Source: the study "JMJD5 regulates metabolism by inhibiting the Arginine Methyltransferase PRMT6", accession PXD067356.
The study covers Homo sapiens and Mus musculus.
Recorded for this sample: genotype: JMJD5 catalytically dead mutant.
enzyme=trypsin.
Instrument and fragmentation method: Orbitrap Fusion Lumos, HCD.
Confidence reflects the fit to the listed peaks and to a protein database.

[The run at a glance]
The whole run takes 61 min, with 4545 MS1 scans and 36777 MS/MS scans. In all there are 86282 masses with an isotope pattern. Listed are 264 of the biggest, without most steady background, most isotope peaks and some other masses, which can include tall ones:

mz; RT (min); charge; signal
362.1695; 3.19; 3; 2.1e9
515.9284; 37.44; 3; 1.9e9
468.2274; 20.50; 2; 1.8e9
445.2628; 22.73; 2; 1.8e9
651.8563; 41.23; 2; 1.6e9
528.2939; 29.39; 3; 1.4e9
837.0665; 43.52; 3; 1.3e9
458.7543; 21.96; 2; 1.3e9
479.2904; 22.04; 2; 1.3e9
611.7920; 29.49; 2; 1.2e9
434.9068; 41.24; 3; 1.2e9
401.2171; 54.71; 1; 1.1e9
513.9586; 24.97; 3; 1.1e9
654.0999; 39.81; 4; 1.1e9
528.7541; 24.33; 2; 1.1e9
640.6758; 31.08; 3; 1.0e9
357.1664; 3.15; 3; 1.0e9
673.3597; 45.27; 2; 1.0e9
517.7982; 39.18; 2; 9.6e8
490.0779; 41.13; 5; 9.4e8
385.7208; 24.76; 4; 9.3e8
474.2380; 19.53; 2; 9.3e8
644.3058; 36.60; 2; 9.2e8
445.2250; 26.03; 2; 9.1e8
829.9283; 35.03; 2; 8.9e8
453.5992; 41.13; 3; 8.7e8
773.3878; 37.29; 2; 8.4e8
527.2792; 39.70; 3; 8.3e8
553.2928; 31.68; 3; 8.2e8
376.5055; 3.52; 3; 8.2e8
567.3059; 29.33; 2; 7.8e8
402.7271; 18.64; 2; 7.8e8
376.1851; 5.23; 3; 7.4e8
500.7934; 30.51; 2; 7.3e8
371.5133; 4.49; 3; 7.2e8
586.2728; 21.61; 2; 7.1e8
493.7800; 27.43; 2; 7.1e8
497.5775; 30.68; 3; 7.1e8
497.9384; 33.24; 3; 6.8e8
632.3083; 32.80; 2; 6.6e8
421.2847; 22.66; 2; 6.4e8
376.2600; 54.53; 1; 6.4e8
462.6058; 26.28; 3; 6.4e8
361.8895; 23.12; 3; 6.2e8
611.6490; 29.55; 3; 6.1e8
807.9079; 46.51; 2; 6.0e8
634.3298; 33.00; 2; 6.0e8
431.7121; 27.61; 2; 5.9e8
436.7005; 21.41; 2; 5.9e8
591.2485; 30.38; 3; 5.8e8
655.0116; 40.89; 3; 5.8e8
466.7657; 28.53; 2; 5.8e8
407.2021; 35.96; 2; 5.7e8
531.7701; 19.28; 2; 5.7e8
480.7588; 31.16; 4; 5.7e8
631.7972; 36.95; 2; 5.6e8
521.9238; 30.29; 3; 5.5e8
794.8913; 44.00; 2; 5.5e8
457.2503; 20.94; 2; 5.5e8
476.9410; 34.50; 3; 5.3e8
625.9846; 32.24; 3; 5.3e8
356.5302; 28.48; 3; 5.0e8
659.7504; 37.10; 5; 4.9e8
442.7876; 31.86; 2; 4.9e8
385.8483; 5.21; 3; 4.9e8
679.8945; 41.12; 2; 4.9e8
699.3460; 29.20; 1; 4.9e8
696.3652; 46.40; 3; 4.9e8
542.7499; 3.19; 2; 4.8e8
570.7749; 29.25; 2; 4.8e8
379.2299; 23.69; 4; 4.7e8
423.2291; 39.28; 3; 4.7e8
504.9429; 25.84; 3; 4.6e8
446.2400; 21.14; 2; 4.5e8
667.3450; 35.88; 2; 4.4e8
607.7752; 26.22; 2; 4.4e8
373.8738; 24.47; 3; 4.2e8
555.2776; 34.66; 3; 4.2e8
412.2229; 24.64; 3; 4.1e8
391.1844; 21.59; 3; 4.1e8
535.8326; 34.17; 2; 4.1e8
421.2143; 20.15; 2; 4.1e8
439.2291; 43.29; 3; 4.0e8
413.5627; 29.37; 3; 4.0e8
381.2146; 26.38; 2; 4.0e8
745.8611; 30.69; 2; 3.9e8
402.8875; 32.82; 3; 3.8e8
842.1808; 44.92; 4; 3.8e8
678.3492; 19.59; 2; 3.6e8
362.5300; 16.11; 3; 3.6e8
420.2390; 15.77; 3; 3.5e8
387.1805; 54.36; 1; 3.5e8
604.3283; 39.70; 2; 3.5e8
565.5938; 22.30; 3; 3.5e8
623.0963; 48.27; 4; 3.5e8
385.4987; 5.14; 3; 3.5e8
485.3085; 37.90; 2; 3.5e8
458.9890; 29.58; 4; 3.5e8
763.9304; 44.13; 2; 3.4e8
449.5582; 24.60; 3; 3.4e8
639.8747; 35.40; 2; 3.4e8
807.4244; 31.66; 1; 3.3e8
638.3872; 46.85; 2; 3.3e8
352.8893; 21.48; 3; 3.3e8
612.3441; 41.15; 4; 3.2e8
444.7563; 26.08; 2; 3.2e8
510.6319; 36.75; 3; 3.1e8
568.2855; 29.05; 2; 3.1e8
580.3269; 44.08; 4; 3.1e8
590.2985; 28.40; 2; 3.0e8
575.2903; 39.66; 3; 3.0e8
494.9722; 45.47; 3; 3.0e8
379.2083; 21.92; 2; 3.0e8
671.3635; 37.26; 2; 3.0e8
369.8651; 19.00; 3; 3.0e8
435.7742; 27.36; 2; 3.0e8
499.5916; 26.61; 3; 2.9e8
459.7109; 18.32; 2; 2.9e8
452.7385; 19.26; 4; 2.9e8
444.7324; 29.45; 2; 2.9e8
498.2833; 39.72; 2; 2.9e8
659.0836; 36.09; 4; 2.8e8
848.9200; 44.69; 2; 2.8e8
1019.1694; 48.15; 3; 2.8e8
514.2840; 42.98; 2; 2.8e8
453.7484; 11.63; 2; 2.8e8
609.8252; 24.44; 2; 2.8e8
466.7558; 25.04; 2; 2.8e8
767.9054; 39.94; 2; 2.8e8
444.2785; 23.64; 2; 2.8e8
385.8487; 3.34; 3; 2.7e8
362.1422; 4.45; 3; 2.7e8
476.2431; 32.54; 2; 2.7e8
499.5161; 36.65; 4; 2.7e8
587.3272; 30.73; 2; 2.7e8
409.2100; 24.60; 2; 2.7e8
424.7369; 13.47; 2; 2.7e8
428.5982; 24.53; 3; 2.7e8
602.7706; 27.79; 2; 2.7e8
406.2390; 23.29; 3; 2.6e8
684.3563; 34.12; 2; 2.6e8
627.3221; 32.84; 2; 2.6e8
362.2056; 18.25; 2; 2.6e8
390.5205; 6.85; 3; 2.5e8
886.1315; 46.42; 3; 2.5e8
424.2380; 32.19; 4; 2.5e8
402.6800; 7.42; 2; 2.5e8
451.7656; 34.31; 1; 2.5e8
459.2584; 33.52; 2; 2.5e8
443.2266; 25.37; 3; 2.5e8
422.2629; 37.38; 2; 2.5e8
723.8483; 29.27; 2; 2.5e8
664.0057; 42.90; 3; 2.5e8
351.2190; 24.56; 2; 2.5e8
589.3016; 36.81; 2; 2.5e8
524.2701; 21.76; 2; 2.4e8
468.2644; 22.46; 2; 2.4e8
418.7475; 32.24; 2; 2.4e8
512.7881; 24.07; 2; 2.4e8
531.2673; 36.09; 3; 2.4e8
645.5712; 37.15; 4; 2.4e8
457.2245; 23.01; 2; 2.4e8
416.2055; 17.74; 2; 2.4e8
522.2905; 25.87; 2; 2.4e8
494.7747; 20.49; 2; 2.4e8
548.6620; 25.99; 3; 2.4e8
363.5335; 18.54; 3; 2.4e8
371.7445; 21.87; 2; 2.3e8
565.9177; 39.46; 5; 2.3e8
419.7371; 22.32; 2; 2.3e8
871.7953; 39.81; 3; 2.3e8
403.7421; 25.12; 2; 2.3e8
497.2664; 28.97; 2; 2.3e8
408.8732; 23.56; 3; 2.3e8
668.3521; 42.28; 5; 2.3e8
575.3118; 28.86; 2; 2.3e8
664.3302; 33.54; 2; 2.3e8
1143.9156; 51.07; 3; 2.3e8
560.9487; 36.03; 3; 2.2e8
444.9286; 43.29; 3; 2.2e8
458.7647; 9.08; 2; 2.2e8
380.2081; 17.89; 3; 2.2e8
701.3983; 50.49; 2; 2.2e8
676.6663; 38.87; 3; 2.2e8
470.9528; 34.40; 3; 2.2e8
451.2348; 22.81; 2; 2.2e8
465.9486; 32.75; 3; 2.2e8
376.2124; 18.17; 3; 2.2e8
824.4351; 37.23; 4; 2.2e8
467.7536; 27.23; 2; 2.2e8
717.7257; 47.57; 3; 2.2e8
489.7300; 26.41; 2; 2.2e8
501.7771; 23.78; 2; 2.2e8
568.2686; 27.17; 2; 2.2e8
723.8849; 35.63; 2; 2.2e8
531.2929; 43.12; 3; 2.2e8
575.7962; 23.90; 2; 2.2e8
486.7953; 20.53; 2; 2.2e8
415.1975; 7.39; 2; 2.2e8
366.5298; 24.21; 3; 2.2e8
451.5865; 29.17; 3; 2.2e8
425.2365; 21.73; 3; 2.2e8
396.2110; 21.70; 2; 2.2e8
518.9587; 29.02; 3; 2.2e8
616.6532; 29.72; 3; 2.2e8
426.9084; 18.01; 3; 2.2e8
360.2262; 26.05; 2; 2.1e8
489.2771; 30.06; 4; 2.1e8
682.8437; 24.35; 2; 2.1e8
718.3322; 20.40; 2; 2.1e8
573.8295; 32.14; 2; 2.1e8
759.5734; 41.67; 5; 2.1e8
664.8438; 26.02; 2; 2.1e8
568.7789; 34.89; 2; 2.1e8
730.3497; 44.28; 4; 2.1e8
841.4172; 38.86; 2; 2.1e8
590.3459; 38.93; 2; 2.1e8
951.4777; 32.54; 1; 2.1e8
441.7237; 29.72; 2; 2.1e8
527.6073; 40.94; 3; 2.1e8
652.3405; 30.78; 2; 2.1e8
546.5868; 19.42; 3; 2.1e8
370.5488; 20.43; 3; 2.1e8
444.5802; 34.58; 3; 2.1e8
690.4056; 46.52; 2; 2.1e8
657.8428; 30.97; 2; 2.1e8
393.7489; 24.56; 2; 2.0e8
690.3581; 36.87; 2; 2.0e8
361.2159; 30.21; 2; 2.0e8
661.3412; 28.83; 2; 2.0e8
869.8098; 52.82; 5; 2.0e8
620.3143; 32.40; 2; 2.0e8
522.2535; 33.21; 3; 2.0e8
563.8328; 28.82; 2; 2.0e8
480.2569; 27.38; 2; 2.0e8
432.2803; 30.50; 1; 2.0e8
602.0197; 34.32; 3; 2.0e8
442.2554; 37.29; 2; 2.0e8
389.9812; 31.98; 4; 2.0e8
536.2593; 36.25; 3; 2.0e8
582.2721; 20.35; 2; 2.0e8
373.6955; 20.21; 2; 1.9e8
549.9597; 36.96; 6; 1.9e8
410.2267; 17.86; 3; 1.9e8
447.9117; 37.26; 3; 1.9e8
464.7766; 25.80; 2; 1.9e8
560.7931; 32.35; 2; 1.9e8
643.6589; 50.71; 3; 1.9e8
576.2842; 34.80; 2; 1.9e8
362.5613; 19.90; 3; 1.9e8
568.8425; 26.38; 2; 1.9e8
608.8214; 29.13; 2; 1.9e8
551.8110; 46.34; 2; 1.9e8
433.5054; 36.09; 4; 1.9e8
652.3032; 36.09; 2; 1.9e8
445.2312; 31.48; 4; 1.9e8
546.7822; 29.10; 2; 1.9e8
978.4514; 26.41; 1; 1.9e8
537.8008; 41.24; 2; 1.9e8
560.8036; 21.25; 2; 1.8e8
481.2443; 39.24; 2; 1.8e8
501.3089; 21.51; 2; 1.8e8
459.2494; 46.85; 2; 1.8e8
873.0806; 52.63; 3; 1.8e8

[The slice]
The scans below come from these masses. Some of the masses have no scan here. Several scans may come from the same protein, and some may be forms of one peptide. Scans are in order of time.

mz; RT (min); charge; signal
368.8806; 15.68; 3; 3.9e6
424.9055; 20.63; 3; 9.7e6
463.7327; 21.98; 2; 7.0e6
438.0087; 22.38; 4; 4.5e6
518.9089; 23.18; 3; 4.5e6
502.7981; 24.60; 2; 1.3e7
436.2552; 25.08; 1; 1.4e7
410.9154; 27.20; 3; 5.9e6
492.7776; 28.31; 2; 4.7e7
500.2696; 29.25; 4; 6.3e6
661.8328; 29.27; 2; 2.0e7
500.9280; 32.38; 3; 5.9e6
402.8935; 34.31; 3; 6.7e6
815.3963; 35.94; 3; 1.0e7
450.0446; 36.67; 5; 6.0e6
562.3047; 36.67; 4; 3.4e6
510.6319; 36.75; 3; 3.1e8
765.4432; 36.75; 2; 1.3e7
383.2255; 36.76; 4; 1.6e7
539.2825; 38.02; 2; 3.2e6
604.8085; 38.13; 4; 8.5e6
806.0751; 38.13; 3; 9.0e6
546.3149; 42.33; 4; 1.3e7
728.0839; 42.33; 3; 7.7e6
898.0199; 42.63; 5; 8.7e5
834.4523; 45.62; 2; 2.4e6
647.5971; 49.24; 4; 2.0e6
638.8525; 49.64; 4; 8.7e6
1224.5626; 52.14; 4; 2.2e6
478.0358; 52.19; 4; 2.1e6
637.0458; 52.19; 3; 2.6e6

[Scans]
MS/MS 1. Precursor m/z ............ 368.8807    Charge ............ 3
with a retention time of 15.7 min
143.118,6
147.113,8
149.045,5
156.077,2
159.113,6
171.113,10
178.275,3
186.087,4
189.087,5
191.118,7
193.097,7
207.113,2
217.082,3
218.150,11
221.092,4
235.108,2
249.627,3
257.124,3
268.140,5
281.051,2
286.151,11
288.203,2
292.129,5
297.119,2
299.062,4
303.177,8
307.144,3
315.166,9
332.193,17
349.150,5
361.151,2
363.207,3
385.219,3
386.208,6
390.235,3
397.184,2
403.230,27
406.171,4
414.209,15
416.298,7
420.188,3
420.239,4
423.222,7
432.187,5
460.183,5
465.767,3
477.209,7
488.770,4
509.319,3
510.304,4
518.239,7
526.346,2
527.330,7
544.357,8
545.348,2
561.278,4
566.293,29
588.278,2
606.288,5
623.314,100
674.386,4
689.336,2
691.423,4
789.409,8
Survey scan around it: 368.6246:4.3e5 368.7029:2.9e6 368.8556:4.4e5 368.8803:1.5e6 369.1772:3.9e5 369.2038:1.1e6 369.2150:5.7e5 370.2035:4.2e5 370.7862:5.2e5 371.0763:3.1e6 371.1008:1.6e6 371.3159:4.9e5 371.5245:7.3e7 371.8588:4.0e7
Fragment assignments: 147.113 = y1 | 416.298 = y3 | 544.357 = y4 | 691.423 = y5 | 286.151 = b2 | 414.209 = b3 | 561.278 = b4 | 689.336 = b5 | 423.222 = b6^2 | 526.346 = y4-H2O | 527.330 = y4-NH3 | 268.140 = b2-H2O | 397.184 = b3-NH3 | 363.207 = parent-NH3^3
Best hit: REQFQRLK
Assignment confidence: confident
Source protein: Gamma-tubulin complex component 6 (TUBGCP6, Q96RT7)

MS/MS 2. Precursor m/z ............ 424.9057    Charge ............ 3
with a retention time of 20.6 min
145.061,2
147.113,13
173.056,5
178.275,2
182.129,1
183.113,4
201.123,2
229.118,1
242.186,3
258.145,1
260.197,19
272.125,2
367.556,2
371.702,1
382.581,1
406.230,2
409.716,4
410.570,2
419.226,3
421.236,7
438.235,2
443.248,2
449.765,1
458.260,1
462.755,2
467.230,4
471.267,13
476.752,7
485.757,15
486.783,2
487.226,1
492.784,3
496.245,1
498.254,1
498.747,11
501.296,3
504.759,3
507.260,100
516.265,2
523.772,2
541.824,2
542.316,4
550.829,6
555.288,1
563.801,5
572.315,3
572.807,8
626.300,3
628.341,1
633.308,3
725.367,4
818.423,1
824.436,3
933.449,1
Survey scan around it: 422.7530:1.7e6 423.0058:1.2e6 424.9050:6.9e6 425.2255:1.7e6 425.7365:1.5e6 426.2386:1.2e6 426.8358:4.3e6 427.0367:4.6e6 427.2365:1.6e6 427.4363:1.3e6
Fragment assignments: none
Best hit: unassigned

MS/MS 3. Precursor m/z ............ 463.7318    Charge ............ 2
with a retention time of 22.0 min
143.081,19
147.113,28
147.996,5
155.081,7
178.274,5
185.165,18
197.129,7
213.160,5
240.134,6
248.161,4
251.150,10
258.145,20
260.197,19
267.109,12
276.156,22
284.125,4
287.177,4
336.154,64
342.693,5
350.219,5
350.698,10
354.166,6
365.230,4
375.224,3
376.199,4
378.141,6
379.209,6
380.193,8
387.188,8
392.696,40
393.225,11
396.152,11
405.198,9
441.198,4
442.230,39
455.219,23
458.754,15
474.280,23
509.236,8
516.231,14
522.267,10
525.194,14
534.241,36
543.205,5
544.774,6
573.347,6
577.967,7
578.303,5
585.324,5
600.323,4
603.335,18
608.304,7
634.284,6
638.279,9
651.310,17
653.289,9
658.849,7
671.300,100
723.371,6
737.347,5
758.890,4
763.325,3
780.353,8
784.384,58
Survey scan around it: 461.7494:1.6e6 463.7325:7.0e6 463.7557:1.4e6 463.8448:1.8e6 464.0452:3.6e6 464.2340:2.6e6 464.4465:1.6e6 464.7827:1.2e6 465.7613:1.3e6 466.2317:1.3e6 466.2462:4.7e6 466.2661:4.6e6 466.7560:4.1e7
Fragment assignments: 147.113 = y1 | 276.156 = y2 | 405.198 = y3 | 534.241 = y4 | 671.300 = y5 | 336.154 = y5^2 | 784.384 = y6 | 392.696 = y6^2 | 143.081 = b1 | 393.225 = b3 | 522.267 = b4 | 651.310 = b5 | 780.353 = b6 | 258.145 = y2-H2O | 387.188 = y3-H2O | 516.231 = y4-H2O | 653.289 = y5-H2O | 365.230 = a3 | 455.219 = parent-NH3^2 | 251.150 = internal LH | 267.109 = internal HE | 378.141 = internal HEE-H2O | 380.193 = internal LHE | 396.152 = internal HEE | 509.236 = internal LHEE | 525.194 = internal HEEE
Best hit: [Carbamyl]-VLHEEEK
Assignment confidence: fairly confident
Source protein: G protein pathway suppressor 2 (GPS2, Q13227)

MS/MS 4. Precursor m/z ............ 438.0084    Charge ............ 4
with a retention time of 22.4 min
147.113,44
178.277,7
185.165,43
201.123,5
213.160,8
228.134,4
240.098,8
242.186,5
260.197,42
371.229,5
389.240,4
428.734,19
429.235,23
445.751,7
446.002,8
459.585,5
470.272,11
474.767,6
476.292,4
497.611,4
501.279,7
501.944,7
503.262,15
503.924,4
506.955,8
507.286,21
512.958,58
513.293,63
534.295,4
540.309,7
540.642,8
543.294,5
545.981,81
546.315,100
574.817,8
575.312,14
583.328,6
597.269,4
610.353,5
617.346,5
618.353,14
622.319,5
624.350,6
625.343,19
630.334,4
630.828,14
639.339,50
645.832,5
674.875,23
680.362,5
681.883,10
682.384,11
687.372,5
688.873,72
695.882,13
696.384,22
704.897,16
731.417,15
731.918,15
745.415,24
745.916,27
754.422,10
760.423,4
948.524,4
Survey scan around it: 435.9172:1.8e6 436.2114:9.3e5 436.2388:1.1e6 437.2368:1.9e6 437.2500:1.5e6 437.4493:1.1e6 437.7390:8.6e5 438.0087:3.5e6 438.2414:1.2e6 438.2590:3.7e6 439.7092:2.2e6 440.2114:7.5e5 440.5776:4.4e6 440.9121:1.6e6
Fragment assignments: 147.113 = y1 | 260.197 = y2 | 389.240 = y3 | 470.272 = y11^3 | 512.958 = y12^3 | 545.981 = y13^3 | 213.160 = b2 | 745.415 = b12^2 | 242.186 = y2-H2O | 371.229 = y3-H2O | 696.384 = y11-NH3^2 | 760.423 = y12-NH3^2 | 617.346 = b5-NH3 | 185.165 = a2 | 513.293 = y12^3 13C | 546.315 = y13^3 13C | 745.916 = b12^2 13C
Best hit: IVQHRLLSRQEELK
Assignment confidence: fairly confident
Source protein: EH domain-binding protein 1 (EHBP1, Q8NDI1)

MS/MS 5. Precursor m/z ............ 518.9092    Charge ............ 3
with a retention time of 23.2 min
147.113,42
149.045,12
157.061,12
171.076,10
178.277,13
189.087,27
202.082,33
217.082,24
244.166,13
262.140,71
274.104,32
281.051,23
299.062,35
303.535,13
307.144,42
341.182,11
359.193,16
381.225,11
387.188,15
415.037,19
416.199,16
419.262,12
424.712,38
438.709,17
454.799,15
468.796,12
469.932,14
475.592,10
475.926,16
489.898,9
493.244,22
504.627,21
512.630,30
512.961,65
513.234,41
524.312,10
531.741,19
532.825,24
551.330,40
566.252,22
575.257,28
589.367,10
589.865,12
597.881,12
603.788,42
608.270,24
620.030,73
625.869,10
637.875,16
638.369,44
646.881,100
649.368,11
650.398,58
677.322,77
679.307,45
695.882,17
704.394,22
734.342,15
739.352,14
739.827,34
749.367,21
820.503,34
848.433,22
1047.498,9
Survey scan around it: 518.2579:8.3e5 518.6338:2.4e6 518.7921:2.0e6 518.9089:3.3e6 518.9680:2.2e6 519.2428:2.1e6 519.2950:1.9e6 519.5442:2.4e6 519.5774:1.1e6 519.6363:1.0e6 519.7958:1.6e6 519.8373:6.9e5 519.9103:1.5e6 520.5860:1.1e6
Fragment assignments: 147.113 = y1 | 307.144 = y2 | 493.244 = y4 | 608.270 = y5 | 679.307 = y6 | 603.788 = y10^2 | 677.322 = y11^2 | 734.342 = y12^2 | 489.898 = y12^3 | 202.082 = b2 | 739.352 = b6 | 438.709 = b7^2 | 531.741 = b9^2 | 575.257 = b10^2 | 566.252 = b10-H2O^2 | 513.234 = parent-NH3^3 | 274.104 = internal ADS
Best hit: SNFSRFHADSVC[Carbamidomethyl]K
Assignment confidence: confident
Source protein: DET1- and DDB1-associated protein 1 (DDA1, Q9BW61)

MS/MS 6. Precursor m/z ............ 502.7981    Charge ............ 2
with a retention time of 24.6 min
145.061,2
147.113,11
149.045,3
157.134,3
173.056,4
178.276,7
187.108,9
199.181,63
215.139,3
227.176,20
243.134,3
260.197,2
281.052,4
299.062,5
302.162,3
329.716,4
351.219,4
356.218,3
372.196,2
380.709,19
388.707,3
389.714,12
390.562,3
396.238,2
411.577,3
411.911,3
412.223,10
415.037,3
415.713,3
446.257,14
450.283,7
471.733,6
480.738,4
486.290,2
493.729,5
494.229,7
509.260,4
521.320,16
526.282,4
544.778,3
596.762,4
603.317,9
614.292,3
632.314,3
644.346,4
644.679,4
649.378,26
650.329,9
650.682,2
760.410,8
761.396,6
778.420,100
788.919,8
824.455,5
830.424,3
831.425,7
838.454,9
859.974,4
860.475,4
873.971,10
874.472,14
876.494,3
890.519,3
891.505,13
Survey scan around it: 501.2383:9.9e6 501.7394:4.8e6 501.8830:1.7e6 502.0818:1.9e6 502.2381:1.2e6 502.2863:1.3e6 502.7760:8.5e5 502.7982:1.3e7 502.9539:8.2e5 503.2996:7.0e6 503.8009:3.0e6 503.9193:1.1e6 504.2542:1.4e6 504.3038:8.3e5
Fragment assignments: 147.113 = y1 | 450.283 = y3 | 521.320 = y4 | 649.378 = y5 | 778.420 = y6 | 389.714 = y6^2 | 891.505 = y7 | 446.257 = y7^2 | 227.176 = b2 | 356.218 = b3 | 760.410 = y6-H2O | 761.396 = y6-NH3 | 380.709 = y6-H2O^2 | 874.472 = y7-NH3 | 199.181 = a2 | 215.139 = internal IE-CO | 243.134 = internal IE
Best hit: LIEQAFRK
Assignment confidence: confident
Source protein: Forkhead box protein K2 (FOXK2, Q01167)

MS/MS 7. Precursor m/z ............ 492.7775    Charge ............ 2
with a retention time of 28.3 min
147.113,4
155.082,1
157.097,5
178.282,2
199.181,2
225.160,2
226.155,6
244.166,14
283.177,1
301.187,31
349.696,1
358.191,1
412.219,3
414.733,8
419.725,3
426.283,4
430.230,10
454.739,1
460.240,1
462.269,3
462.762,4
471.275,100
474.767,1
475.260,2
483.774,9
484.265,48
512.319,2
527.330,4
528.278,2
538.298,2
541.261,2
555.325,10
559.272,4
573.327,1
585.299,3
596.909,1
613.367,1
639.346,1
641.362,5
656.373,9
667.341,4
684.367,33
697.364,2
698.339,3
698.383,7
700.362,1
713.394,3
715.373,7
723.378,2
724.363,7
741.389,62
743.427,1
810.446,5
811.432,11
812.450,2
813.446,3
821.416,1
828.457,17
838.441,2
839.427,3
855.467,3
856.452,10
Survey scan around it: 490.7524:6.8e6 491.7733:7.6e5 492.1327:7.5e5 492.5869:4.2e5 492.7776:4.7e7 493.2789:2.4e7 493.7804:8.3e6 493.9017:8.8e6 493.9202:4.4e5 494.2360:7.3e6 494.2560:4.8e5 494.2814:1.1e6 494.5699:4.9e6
Fragment assignments: 147.113 = y1 | 244.166 = y2 | 301.187 = y3 | 430.230 = y4 | 559.272 = y5 | 715.373 = y6 | 358.191 = y6^2 | 828.457 = y7 | 414.733 = y7^2 | 157.097 = b1 | 426.283 = b3 | 555.325 = b4 | 684.367 = b5 | 741.389 = b6 | 838.441 = b7 | 419.725 = b7^2 | 226.155 = y2-H2O | 283.177 = y3-H2O | 412.219 = y4-H2O | 541.261 = y5-H2O | 697.364 = y6-H2O | 810.446 = y7-H2O | 811.432 = y7-NH3 | 538.298 = b4-NH3 | 667.341 = b5-NH3 | 723.378 = b6-H2O | 724.363 = b6-NH3 | 821.416 = b7-NH3 | 527.330 = a4 | 656.373 = a5 | 713.394 = a6 | 483.774 = parent-H2O^2 | 484.265 = parent-NH3^2 | 155.082 = internal GP | 528.278 = internal LREE
Best hit: [Carbamyl]-ILREEGPK
Assignment confidence: fairly confident
Source protein: Electrogenic aspartate/glutamate antiporter SLC25A13, mitochondrial (SLC25A13, Q9UJS0)

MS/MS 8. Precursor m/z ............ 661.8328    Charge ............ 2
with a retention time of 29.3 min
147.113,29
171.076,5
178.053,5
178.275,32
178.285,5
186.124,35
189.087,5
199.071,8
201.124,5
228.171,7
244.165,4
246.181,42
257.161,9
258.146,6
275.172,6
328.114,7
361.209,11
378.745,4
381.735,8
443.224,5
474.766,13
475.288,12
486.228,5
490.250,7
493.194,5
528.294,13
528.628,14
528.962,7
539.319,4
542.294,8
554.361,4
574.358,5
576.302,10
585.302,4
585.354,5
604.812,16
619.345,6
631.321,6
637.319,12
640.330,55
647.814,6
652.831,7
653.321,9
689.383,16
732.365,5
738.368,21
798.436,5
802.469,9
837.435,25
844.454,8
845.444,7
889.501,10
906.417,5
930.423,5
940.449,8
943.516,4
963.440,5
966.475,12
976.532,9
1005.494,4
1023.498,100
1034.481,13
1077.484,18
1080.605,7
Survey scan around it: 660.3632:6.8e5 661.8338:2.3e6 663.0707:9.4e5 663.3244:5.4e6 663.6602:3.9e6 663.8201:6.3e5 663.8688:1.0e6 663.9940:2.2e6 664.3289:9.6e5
Fragment assignments: 147.113 = y1 | 246.181 = y2 | 361.209 = y3 | 490.250 = y4 | 637.319 = y5 | 738.368 = y6 | 837.435 = y7 | 966.475 = y8 | 1023.498 = y9 | 576.302 = y10^2 | 604.812 = y11^2 | 486.228 = b5 | 585.302 = b6 | 1077.484 = b10 | 228.171 = y2-H2O | 1005.494 = y9-H2O | 652.831 = parent-H2O^2 | 653.321 = parent-NH3^2 | 186.124 = internal GK | 201.124 = internal VT | 493.194 = internal TFED
Best hit: [Carbamyl]-AGKGEVTFEDVK
Assignment confidence: fairly confident
Source protein: Electrogenic aspartate/glutamate antiporter SLC25A13, mitochondrial (SLC25A13, Q9UJS0)

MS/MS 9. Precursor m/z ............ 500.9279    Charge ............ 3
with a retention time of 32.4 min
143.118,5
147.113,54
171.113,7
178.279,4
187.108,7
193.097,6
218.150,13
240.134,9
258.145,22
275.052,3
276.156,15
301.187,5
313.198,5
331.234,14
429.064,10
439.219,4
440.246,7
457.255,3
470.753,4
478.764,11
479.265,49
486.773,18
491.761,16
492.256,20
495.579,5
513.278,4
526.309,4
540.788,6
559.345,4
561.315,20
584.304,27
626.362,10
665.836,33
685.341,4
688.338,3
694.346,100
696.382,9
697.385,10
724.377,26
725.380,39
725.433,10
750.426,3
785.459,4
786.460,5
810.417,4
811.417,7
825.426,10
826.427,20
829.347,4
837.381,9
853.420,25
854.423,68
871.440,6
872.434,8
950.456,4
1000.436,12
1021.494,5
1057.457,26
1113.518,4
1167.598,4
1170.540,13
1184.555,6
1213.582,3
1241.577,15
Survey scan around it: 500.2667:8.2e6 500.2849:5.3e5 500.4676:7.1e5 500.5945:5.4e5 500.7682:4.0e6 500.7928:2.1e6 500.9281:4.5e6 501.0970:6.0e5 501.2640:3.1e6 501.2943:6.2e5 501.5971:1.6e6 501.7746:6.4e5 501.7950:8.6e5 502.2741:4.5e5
Fragment assignments: 147.113 = y1 | 218.150 = y2 | 331.234 = y3 | 559.345 = y5 | 540.788 = y9^2 | 1167.598 = y10 | 584.304 = y10^2 | 665.836 = y11^2 | 694.346 = y12^2 | 171.113 = b2 | 1170.540 = b10 | 685.341 = y12-H2O^2 | 143.118 = a2
Best hit: LGYSYSRDLDLAK
Assignment confidence: confident
Source protein: EH domain-binding protein 1 (EHBP1, Q8NDI1)

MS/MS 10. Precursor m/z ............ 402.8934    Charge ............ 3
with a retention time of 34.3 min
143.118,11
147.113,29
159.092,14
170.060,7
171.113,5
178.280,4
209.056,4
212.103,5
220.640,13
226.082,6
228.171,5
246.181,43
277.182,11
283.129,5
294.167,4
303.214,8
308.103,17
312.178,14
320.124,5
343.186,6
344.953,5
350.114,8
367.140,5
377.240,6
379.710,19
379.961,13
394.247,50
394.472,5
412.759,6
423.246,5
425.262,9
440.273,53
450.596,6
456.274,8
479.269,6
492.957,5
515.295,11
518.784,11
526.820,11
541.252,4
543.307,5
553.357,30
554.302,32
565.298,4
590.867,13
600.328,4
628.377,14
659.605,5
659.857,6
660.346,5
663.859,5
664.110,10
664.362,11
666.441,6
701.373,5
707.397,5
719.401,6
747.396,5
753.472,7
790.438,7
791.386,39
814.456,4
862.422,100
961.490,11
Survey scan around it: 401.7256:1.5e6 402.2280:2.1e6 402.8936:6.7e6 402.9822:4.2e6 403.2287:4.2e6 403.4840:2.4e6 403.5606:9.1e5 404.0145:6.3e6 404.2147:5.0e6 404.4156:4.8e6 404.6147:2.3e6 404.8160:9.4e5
Fragment assignments: 147.113 = y1 | 246.181 = y2 | 565.298 = y5 | 518.784 = y9^2 | 554.302 = y10^2 | 171.113 = b2 | 961.490 = b9 | 228.171 = y2-H2O | 143.118 = a2
Best hit: VAMRALGFDVK
Assignment confidence: confident
Source protein: Centrin-3 (CETN3, O15182)

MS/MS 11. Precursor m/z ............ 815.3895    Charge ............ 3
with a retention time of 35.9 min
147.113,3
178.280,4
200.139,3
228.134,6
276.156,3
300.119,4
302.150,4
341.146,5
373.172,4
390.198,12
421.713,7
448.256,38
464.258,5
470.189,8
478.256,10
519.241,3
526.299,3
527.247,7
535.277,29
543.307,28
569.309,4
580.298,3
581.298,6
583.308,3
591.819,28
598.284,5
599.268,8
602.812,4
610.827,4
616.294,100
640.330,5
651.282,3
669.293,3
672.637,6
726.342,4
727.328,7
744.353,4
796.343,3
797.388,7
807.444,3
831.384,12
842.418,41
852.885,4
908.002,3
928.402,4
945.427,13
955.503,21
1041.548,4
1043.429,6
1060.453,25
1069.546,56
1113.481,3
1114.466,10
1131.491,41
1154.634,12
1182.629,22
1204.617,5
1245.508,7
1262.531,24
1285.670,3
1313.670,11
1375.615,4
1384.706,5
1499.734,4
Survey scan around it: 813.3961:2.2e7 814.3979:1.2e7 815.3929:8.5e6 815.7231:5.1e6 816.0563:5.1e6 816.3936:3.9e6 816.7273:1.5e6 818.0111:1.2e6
Fragment assignments: 147.113 = y1 | 276.156 = y2 | 390.198 = y3 | 519.241 = y4 | 616.294 = y5 | 744.353 = y6 | 831.384 = y7 | 945.427 = y8 | 1060.453 = y9 | 1131.491 = y10 | 1262.531 = y11 | 1375.615 = y12 | 543.307 = b5 | 842.418 = b8 | 421.713 = b8^2 | 955.503 = b9 | 478.256 = b9^2 | 1069.546 = b10 | 535.277 = b10^2 | 1182.629 = b11 | 591.819 = b11^2 | 1313.670 = b12 | 1384.706 = b13 | 1499.734 = b14 | 373.172 = y3-NH3 | 598.284 = y5-H2O | 599.268 = y5-NH3 | 726.342 = y6-H2O | 727.328 = y6-NH3 | 928.402 = y8-NH3 | 1043.429 = y9-NH3 | 1113.481 = y10-H2O | 1114.466 = y10-NH3 | 1245.508 = y11-NH3 | 583.308 = b11-NH3^2 | 1041.548 = a10 | 1154.634 = a11 | 1285.670 = a12 | 200.139 = internal LN-CO | 228.134 = internal LN | 300.119 = internal PSD | 341.146 = internal PEN | 470.189 = internal PENE | 527.247 = internal PSDLN | 640.330 = internal PSDLNL
Best hit: VGRVMPSDLNLMADNSQPENEK
Assignment confidence: confident
Source protein: Forkhead box protein K2 (FOXK2, Q01167)

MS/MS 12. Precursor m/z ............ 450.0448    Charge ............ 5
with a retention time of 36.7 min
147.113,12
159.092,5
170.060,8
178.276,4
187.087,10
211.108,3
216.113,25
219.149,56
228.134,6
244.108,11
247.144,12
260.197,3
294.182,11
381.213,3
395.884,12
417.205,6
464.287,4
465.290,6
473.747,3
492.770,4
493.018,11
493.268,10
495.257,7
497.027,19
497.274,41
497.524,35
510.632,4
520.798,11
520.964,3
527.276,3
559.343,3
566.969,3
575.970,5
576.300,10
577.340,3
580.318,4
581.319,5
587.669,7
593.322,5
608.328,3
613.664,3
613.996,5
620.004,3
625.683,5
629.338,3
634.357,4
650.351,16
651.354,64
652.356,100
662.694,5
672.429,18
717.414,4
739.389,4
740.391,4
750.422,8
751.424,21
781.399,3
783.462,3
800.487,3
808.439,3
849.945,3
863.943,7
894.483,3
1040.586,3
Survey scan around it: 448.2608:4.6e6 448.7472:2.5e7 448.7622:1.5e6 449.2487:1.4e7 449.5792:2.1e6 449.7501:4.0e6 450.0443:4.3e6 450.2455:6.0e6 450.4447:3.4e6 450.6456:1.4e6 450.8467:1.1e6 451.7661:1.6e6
Fragment assignments: 147.113 = y1 | 260.197 = y2 | 1040.586 = y8 | 520.798 = y8^2 | 577.340 = y9^2 | 634.357 = y10^2 | 520.964 = y12^3 | 587.669 = y14^3 | 625.683 = y15^3 | 244.108 = b2 | 216.113 = a2 | 159.092 = imm. W
Best hit: GWQNSIRHNLSLNRYFIK
Assignment confidence: fairly confident
Source protein: Forkhead box protein K2 (FOXK2, Q01167) (or a close relative)

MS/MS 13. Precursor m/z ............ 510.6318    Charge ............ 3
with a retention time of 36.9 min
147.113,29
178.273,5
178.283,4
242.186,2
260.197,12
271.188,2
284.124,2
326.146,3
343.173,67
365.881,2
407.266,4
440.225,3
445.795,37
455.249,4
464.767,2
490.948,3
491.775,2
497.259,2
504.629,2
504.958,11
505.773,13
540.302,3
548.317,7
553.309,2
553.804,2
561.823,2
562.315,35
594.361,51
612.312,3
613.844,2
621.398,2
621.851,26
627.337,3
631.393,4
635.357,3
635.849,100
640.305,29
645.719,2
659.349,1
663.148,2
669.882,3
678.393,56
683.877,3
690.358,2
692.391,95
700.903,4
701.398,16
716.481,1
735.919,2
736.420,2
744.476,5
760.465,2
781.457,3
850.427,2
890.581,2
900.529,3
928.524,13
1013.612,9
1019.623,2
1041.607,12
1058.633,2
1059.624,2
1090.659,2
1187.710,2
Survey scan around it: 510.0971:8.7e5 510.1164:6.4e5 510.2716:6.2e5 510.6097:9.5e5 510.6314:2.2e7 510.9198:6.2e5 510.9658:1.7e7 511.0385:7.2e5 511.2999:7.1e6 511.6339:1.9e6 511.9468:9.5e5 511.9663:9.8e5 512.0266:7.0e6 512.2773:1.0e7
Fragment assignments: 147.113 = y1 | 260.197 = y2 | 407.266 = y3 | 621.398 = y5 | 890.581 = y7 | 445.795 = y7^2 | 1019.623 = y8 | 1090.659 = y9 | 1187.710 = y10 | 594.361 = y10^2 | 343.173 = b3 | 440.225 = b4 | 640.305 = b6 | 455.249 = b8^2 | 505.773 = b9^2 | 562.315 = b10^2 | 635.849 = b11^2 | 692.391 = b12^2 | 242.186 = y2-H2O | 760.465 = y6-NH3 | 678.393 = y12-H2O^2 | 326.146 = b3-NH3 | 497.259 = b9-NH3^2 | 553.309 = b10-H2O^2 | 553.804 = b10-NH3^2 | 627.337 = b11-NH3^2 | 683.877 = b12-NH3^2 | 612.312 = a6 | 504.629 = parent-H2O^3 | 504.958 = parent-NH3^3 | 284.124 = internal ADP
Best hit: RADPAELRTIFLK
Assignment confidence: confident
Source protein: Electrogenic aspartate/glutamate antiporter SLC25A13, mitochondrial (SLC25A13, Q9UJS0)

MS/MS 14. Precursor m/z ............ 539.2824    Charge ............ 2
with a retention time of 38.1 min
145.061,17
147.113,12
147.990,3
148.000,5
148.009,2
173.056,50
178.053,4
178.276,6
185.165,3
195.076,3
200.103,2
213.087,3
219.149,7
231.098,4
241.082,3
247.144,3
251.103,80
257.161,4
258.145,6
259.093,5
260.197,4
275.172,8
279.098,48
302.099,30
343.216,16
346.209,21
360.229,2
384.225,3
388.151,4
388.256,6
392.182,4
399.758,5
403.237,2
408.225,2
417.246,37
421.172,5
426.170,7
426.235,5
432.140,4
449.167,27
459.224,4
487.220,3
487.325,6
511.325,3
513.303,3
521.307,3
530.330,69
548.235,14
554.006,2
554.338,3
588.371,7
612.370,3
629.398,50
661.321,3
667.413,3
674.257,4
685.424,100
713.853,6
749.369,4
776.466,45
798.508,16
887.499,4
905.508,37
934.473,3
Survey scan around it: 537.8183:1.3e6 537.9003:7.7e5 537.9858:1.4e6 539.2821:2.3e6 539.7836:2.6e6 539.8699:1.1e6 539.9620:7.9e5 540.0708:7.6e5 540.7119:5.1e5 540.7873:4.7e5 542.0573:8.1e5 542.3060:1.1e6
Fragment assignments: 147.113 = y1 | 275.172 = y2 | 346.209 = y3 | 417.246 = y4 | 530.330 = y5 | 629.398 = y6 | 776.466 = y7 | 905.508 = y8 | 173.056 = b1 | 302.099 = b2 | 449.167 = b3 | 548.235 = b4 | 661.321 = b5 | 257.161 = y2-H2O | 258.145 = y2-NH3 | 513.303 = y5-NH3 | 612.370 = y6-NH3 | 887.499 = y8-H2O | 145.061 = a1 | 421.172 = a3 | 200.103 = internal AQ | 219.149 = internal FV-CO | 247.144 = internal FV | 360.229 = internal FVL | 384.225 = internal LAAQ
Best hit: [Carbamyl]-EEFVLAAQK
Assignment confidence: fairly confident
Source protein: Electrogenic aspartate/glutamate antiporter SLC25A13, mitochondrial (SLC25A13, Q9UJS0)

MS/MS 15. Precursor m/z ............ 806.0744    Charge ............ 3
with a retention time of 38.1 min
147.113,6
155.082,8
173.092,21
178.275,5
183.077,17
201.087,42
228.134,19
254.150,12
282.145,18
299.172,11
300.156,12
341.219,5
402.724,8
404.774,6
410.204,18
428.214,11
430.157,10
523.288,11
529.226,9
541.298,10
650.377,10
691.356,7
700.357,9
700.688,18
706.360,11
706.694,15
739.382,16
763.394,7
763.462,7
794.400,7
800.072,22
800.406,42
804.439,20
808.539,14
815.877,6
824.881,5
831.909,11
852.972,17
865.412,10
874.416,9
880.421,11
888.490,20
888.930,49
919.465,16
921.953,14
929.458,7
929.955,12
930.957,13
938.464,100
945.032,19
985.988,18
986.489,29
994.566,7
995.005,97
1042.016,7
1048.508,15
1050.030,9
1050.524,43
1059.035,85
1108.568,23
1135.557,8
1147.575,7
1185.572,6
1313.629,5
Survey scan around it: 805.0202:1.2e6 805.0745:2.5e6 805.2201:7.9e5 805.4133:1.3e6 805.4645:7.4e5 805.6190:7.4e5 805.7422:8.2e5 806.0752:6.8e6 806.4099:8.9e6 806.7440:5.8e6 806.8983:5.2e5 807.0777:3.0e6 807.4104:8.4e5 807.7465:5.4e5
Fragment assignments: 147.113 = y1 | 691.356 = y5 | 804.439 = y6 | 402.724 = y6^2 | 919.465 = y7 | 1048.508 = y8 | 1147.575 = y9 | 831.909 = y13^2 | 888.930 = y14^2 | 938.464 = y15^2 | 995.005 = y16^2 | 1059.035 = y17^2 | 706.360 = y17^3 | 1108.568 = y18^2 | 739.382 = y18^3 | 201.087 = b2 | 300.156 = b3 | 428.214 = b4 | 541.298 = b5 | 1135.557 = b19^2 | 880.421 = y14-NH3^2 | 929.458 = y15-H2O^2 | 929.955 = y15-NH3^2 | 986.489 = y16-NH3^2 | 1050.030 = y17-H2O^2 | 1050.524 = y17-NH3^2 | 183.077 = b2-H2O | 282.145 = b3-H2O | 410.204 = b4-H2O | 523.288 = b5-H2O | 173.092 = a2 | 800.072 = parent-H2O^3 | 800.406 = parent-NH3^3 | 228.134 = internal VQ | 299.172 = internal AVQ | 341.219 = internal VQL | 706.694 = y17^3 13C
Best hit: EAVQLVNTREEVEDLC[Carbamidomethyl]RLDK
Assignment confidence: confident
Source protein: Delta-1-pyrroline-5-carboxylate synthase (ALDH18A1, P54886)

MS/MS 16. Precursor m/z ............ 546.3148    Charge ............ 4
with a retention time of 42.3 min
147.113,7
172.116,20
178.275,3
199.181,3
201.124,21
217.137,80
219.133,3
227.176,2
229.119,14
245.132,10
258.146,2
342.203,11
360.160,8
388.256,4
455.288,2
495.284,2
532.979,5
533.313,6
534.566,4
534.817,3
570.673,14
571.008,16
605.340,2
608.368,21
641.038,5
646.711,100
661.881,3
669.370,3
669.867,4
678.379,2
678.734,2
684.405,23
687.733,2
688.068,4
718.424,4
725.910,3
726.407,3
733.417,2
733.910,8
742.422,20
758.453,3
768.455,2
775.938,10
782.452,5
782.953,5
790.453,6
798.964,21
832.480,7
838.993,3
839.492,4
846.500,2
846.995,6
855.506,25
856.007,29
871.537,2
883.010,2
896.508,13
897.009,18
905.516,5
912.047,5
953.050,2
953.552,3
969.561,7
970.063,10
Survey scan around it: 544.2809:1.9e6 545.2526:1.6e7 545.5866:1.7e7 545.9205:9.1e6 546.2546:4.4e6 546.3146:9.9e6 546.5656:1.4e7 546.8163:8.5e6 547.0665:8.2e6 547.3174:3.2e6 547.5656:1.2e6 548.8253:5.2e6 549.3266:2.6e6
Fragment assignments: 147.113 = y1 | 388.256 = y3 | 758.453 = y6 | 871.537 = y7 | 742.422 = y13^2 | 495.284 = y13^3 | 798.964 = y14^2 | 532.979 = y14^3 | 855.506 = y15^2 | 570.673 = y15^3 | 912.047 = y16^2 | 608.368 = y16^3 | 969.561 = y17^2 | 646.711 = y17^3 | 684.405 = y18^3 | 245.132 = b2 | 360.160 = b3 | 258.146 = y2-NH3 | 534.817 = y9-H2O^2 | 733.417 = y13-H2O^2 | 733.910 = y13-NH3^2 | 790.453 = y14-NH3^2 | 846.500 = y15-H2O^2 | 846.995 = y15-NH3^2 | 217.137 = a2 | 199.181 = internal LI-CO | 201.124 = internal ID-CO | 227.176 = internal LI | 229.119 = internal ID | 342.203 = internal IDL | 455.288 = internal IDLI | 533.313 = y14^3 13C | 571.008 = y15^3 13C | 856.007 = y15^2 13C | 970.063 = y17^2 13C
Best hit: MIDLIIPRGSSQLVRDIQK
Assignment confidence: confident
Source protein: Delta-1-pyrroline-5-carboxylate synthase (ALDH18A1, P54886)

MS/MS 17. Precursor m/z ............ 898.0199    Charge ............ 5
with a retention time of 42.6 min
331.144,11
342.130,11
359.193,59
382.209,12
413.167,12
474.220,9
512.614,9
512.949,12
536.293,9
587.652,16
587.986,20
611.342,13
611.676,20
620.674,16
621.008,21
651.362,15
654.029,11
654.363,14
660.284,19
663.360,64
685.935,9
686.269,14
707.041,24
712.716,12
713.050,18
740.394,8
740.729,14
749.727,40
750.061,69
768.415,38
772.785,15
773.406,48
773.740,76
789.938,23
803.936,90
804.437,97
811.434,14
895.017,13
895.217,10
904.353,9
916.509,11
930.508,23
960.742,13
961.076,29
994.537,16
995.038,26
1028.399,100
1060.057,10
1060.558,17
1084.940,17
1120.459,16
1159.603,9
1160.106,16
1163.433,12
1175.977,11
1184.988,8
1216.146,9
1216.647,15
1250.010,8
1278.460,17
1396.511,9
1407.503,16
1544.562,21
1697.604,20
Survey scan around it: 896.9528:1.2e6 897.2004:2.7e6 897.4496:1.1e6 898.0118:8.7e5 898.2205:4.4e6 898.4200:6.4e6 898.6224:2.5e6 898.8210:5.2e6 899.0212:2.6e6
Fragment assignments: 359.193 = y3 | 474.220 = y4 | 660.284 = y6 | 904.353 = y8 | 1163.433 = y11 | 1278.460 = y12 | 1407.503 = y13 | 1544.562 = y14 | 772.785 = y14^2 | 1028.399 = y19^2 | 685.935 = y19^3 | 1084.940 = y20^2 | 1120.459 = y21^2 | 1250.010 = y23^2 | 960.742 = y27^3 | 651.362 = b10^2 | 768.415 = b12^2 | 512.614 = b12^3 | 803.936 = b13^2 | 536.293 = b13^3 | 587.652 = b15^3 | 930.508 = b16^2 | 620.674 = b16^3 | 994.537 = b17^2 | 663.360 = b17^3 | 1060.057 = b18^2 | 707.041 = b18^3 | 749.727 = b19^3 | 1159.603 = b20^2 | 773.406 = b20^3 | 1216.146 = b21^2 | 1175.977 = y22-NH3^2 | 331.144 = internal MQA | 342.130 = internal PED | 382.209 = internal PGVQ | 413.167 = internal PEDA | 512.949 = b12^3 13C | 587.986 = b15^3 13C | 621.008 = b16^3 13C | 686.269 = y19^3 13C | 750.061 = b19^3 13C | 773.740 = b20^3 13C | 804.437 = b13^2 13C | 961.076 = y27^3 13C | 995.038 = b17^2 13C | 1060.558 = b18^2 13C | 1160.106 = b20^2 13C | 1216.647 = b21^2 13C
Best hit: QRLFENLRMLPHAPGVQMQAIPEDAVHEDSGDEDGEDPDK
Assignment confidence: fairly confident
Source protein: Histone deacetylase 2 (HDAC2, Q92769)

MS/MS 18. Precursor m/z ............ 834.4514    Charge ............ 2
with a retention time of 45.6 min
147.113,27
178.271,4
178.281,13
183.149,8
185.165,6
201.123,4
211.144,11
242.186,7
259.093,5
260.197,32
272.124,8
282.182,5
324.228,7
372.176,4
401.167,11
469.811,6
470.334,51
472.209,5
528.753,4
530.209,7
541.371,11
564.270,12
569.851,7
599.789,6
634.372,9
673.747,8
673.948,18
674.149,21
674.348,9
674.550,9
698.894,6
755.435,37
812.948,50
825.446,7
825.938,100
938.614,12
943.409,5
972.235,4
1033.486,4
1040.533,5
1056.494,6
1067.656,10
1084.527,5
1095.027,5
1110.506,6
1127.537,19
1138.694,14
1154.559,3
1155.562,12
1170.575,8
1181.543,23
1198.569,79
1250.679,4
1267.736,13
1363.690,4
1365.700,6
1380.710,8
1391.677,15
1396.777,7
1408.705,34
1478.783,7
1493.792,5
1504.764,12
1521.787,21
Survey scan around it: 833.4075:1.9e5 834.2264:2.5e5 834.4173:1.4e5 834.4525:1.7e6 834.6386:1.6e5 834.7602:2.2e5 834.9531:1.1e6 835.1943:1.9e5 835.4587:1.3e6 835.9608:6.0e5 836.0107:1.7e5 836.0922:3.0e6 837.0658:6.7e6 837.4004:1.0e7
Fragment assignments: 147.113 = y1 | 260.197 = y2 | 470.334 = y4 | 541.371 = y5 | 938.614 = y9 | 469.811 = y9^2 | 1067.656 = y10 | 1138.694 = y11 | 569.851 = y11^2 | 1267.736 = y12 | 634.372 = y12^2 | 1396.777 = y13 | 698.894 = y13^2 | 755.435 = y14^2 | 272.124 = b2 | 401.167 = b3 | 530.209 = b4 | 943.409 = b8 | 472.209 = b8^2 | 1056.494 = b9 | 528.753 = b9^2 | 1127.537 = b10 | 564.270 = b10^2 | 1198.569 = b11 | 599.789 = b11^2 | 1408.705 = b13 | 1521.787 = b14 | 242.186 = y2-H2O | 1110.506 = b10-NH3 | 1181.543 = b11-NH3 | 1391.677 = b13-NH3 | 1504.764 = b14-NH3 | 1170.575 = a11 | 1380.710 = a13 | 1493.792 = a14 | 825.446 = parent-H2O^2 | 825.938 = parent-NH3^2 | 183.149 = internal PL-CO | 211.144 = internal PL | 259.093 = internal EE | 282.182 = internal APL | 324.228 = internal PLL | 372.176 = internal LEE
Best hit: [Carbamyl]-DLEEAEGRLAAPLLK
Assignment confidence: leaning
Source protein: Delta-1-pyrroline-5-carboxylate synthase (ALDH18A1, P54886), if the peptide is right

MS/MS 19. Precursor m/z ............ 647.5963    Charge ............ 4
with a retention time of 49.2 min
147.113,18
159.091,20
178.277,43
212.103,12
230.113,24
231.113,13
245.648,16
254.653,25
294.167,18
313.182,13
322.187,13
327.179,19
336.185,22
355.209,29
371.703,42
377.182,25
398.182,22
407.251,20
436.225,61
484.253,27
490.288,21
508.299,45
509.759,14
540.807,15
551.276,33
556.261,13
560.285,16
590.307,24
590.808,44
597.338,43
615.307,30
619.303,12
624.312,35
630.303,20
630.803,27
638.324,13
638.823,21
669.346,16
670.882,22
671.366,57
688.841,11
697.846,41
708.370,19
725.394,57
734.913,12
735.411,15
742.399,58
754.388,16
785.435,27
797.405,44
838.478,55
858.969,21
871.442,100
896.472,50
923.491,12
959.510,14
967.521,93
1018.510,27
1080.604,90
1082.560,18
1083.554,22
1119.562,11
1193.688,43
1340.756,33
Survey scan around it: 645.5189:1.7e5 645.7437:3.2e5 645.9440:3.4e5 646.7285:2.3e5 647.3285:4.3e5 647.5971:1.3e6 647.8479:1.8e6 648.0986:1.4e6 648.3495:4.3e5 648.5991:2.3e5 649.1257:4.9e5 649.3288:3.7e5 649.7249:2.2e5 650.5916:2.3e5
Fragment assignments: 147.113 = y1 | 355.209 = y3 | 484.253 = y4 | 597.338 = y5 | 725.394 = y6 | 838.478 = y7 | 967.521 = y8 | 1080.604 = y9 | 540.807 = y9^2 | 1193.688 = y10 | 1340.756 = y11 | 670.882 = y11^2 | 734.913 = y12^2 | 785.435 = y13^2 | 858.969 = y14^2 | 923.491 = y15^2 | 294.167 = b2 | 407.251 = b3 | 508.299 = b4 | 254.653 = b4^2 | 671.366 = b5 | 336.185 = b5^2 | 742.399 = b6 | 371.703 = b6^2 | 871.442 = b7 | 436.225 = b7^2 | 1018.510 = b8 | 509.759 = b8^2 | 1119.562 = b9 | 560.285 = b9^2 | 624.312 = b10^2 | 697.846 = b11^2 | 754.388 = b12^2 | 708.370 = y6-NH3 | 1082.560 = y18-NH3^2 | 490.288 = b4-H2O | 245.648 = b4-H2O^2 | 327.179 = b5-H2O^2 | 551.276 = b9-H2O^2 | 615.307 = b10-H2O^2 | 688.841 = b11-H2O^2 | 230.113 = internal TQ | 377.182 = internal FTQ | 735.411 = y12^2 13C
Best hit: RHLTYAEFTQFLLEIQLEHAK
Assignment confidence: confident
Source protein: Electrogenic aspartate/glutamate antiporter SLC25A13, mitochondrial (SLC25A13, Q9UJS0)
Likely also present: NPWVQIMMFK (2+, m/z 647.33): 212.103 = b2 | 398.182 = b3 | 556.261 = y4 | 669.346 = y5 | 797.405 = y6 | 896.472 = y7

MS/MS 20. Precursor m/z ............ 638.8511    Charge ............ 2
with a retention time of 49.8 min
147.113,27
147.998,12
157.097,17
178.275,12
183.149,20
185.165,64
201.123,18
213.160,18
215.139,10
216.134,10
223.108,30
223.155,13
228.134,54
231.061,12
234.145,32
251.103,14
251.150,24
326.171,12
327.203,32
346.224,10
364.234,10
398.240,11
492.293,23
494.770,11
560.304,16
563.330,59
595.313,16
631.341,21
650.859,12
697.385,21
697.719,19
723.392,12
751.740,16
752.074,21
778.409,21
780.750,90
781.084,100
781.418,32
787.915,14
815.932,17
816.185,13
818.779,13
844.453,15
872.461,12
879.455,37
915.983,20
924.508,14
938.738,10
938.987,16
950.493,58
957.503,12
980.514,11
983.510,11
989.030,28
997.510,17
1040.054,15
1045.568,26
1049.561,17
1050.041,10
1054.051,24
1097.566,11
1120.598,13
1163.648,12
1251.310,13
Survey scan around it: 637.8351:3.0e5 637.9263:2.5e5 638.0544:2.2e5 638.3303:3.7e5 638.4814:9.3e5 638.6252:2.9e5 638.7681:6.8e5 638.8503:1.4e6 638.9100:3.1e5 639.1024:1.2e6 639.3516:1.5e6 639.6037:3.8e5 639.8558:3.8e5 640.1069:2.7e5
Fragment assignments: 147.113 = y1 | 560.304 = y5 | 631.341 = y6 | 778.409 = y7 | 879.455 = y8 | 950.493 = y9 | 1049.561 = y10 | 1120.598 = y11 | 157.097 = b1 | 228.134 = b2 | 327.203 = b3 | 398.240 = b4
Best hit: [Carbamyl]-LAVATFAGIENK
Assignment confidence: fairly confident
Source protein: Electrogenic aspartate/glutamate antiporter SLC25A13, mitochondrial (SLC25A13, Q9UJS0)

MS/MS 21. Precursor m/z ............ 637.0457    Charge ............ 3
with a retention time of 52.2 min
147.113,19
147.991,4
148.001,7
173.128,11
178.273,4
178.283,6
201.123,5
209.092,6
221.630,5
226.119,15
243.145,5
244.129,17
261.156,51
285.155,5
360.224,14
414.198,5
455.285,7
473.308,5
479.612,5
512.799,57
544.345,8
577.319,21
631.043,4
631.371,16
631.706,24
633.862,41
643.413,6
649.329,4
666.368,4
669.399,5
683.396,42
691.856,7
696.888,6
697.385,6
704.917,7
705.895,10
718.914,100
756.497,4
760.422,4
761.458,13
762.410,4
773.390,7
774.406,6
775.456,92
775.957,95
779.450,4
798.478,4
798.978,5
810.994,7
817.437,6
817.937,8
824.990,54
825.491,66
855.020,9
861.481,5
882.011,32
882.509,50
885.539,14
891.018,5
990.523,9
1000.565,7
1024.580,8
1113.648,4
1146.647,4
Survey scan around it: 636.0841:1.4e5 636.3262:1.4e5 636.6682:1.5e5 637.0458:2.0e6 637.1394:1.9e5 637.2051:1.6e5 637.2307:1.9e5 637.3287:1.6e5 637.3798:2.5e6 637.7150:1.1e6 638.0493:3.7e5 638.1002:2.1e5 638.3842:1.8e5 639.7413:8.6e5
Fragment assignments: 147.113 = y1 | 261.156 = y2 | 360.224 = y3 | 473.308 = y4 | 544.345 = y5 | 643.413 = y6 | 756.497 = y7 | 885.539 = y8 | 1000.565 = y9 | 1113.648 = y10 | 221.630 = b3^2 | 683.396 = b5 | 455.285 = b7^2 | 1024.580 = b8 | 512.799 = b8^2 | 577.319 = b9^2 | 633.862 = b10^2 | 718.914 = b12^2 | 775.456 = b13^2 | 824.990 = b14^2 | 882.011 = b15^2 | 243.145 = y2-H2O | 244.129 = y2-NH3 | 666.368 = b5-NH3 | 779.450 = b6-NH3 | 631.043 = parent-H2O^3 | 631.371 = parent-NH3^3 | 631.706 = parent-NH3^3 13C | 775.957 = b13^2 13C | 825.491 = b14^2 13C | 882.509 = b15^2 13C
Best hit: RREQLLLDELVALVNK
Assignment confidence: confident
Source protein: EH domain-binding protein 1 (EHBP1, Q8NDI1)

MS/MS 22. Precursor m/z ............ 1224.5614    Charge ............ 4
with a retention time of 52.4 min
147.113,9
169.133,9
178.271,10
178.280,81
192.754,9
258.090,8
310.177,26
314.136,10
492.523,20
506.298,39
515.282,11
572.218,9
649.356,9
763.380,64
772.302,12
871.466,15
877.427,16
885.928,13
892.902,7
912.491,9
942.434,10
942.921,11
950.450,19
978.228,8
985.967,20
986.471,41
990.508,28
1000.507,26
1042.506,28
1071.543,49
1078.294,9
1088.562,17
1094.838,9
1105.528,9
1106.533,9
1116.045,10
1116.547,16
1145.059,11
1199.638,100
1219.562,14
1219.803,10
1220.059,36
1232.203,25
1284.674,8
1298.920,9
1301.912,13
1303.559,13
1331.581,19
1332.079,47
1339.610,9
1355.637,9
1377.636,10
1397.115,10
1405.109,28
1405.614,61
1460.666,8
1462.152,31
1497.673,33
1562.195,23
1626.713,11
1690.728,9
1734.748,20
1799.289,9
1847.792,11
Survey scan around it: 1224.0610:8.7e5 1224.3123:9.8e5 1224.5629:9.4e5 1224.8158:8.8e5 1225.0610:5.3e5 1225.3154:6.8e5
Fragment assignments: none
Best hit: no reliable match

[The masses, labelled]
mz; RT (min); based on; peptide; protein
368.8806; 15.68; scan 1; REQFQRLK; TUBGCP6
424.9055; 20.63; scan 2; unknown; -
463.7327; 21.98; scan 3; [Carbamyl]-VLHEEEK; GPS2
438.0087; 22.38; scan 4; IVQHRLLSRQEELK; EHBP1
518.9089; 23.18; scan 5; SNFSRFHADSVC[Carbamidomethyl]K; DDA1
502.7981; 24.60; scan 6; LIEQAFRK; FOXK2
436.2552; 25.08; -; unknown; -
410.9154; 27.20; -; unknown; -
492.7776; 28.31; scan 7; [Carbamyl]-ILREEGPK; SLC25A13
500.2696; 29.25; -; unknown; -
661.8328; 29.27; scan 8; [Carbamyl]-AGKGEVTFEDVK; SLC25A13
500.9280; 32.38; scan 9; LGYSYSRDLDLAK; EHBP1
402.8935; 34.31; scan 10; VAMRALGFDVK; CETN3
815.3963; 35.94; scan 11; VGRVMPSDLNLMADNSQPENEK; FOXK2
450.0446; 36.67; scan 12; GWQNSIRHNLSLNRYFIK; FOXK2 (or a close relative)
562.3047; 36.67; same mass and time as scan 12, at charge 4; GWQNSIRHNLSLNRYFIK; FOXK2 (or a close relative)
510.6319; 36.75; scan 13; RADPAELRTIFLK; SLC25A13
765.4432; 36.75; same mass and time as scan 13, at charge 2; RADPAELRTIFLK; SLC25A13
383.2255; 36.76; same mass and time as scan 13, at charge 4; RADPAELRTIFLK; SLC25A13
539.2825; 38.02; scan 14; [Carbamyl]-EEFVLAAQK; SLC25A13
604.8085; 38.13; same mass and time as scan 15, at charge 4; EAVQLVNTREEVEDLC[Carbamidomethyl]RLDK; ALDH18A1
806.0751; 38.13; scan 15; EAVQLVNTREEVEDLC[Carbamidomethyl]RLDK; ALDH18A1
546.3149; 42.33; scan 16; MIDLIIPRGSSQLVRDIQK; ALDH18A1
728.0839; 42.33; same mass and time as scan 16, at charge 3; MIDLIIPRGSSQLVRDIQK; ALDH18A1
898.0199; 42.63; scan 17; QRLFENLRMLPHAPGVQMQAIPEDAVHEDSGDEDGEDPDK; HDAC2
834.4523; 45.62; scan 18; [Carbamyl]-DLEEAEGRLAAPLLK (uncertain); ALDH18A1, if the peptide is right
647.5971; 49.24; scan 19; RHLTYAEFTQFLLEIQLEHAK; SLC25A13
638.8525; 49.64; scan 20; [Carbamyl]-LAVATFAGIENK; SLC25A13
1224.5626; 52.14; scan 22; unknown; -
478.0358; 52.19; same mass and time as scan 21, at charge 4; RREQLLLDELVALVNK; EHBP1
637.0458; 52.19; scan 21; RREQLLLDELVALVNK; EHBP1

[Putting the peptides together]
- Scans 4, 9 and 21: 3 peptides of EH domain-binding protein 1 (EHBP1, Q8NDI1). These scans cover residues 764-776, 805-818 and 1173-1188 of its 1231 residues.
- Scans 6, 11 and 12: 3 peptides of Forkhead box protein K2 (FOXK2, Q01167). These scans cover residues 224-245, 301-318 and 342-349 of its 660 residues. 1 of the peptides could also come from a close relative.
- Scans 7, 8, 13, 14, 19 and 20: 6 peptides of Electrogenic aspartate/glutamate antiporter SLC25A13, mitochondrial (SLC25A13, Q9UJS0). These scans cover residues 11-23, 102-113, 144-164, 252-260, 569-576 and 642-653 of its 675 residues.
- Scans 15 and 16: 2 peptides of Delta-1-pyrroline-5-carboxylate synthase (ALDH18A1, P54886). These scans cover residues 531-569 of its 795 residues. Scan 18 may belong here too.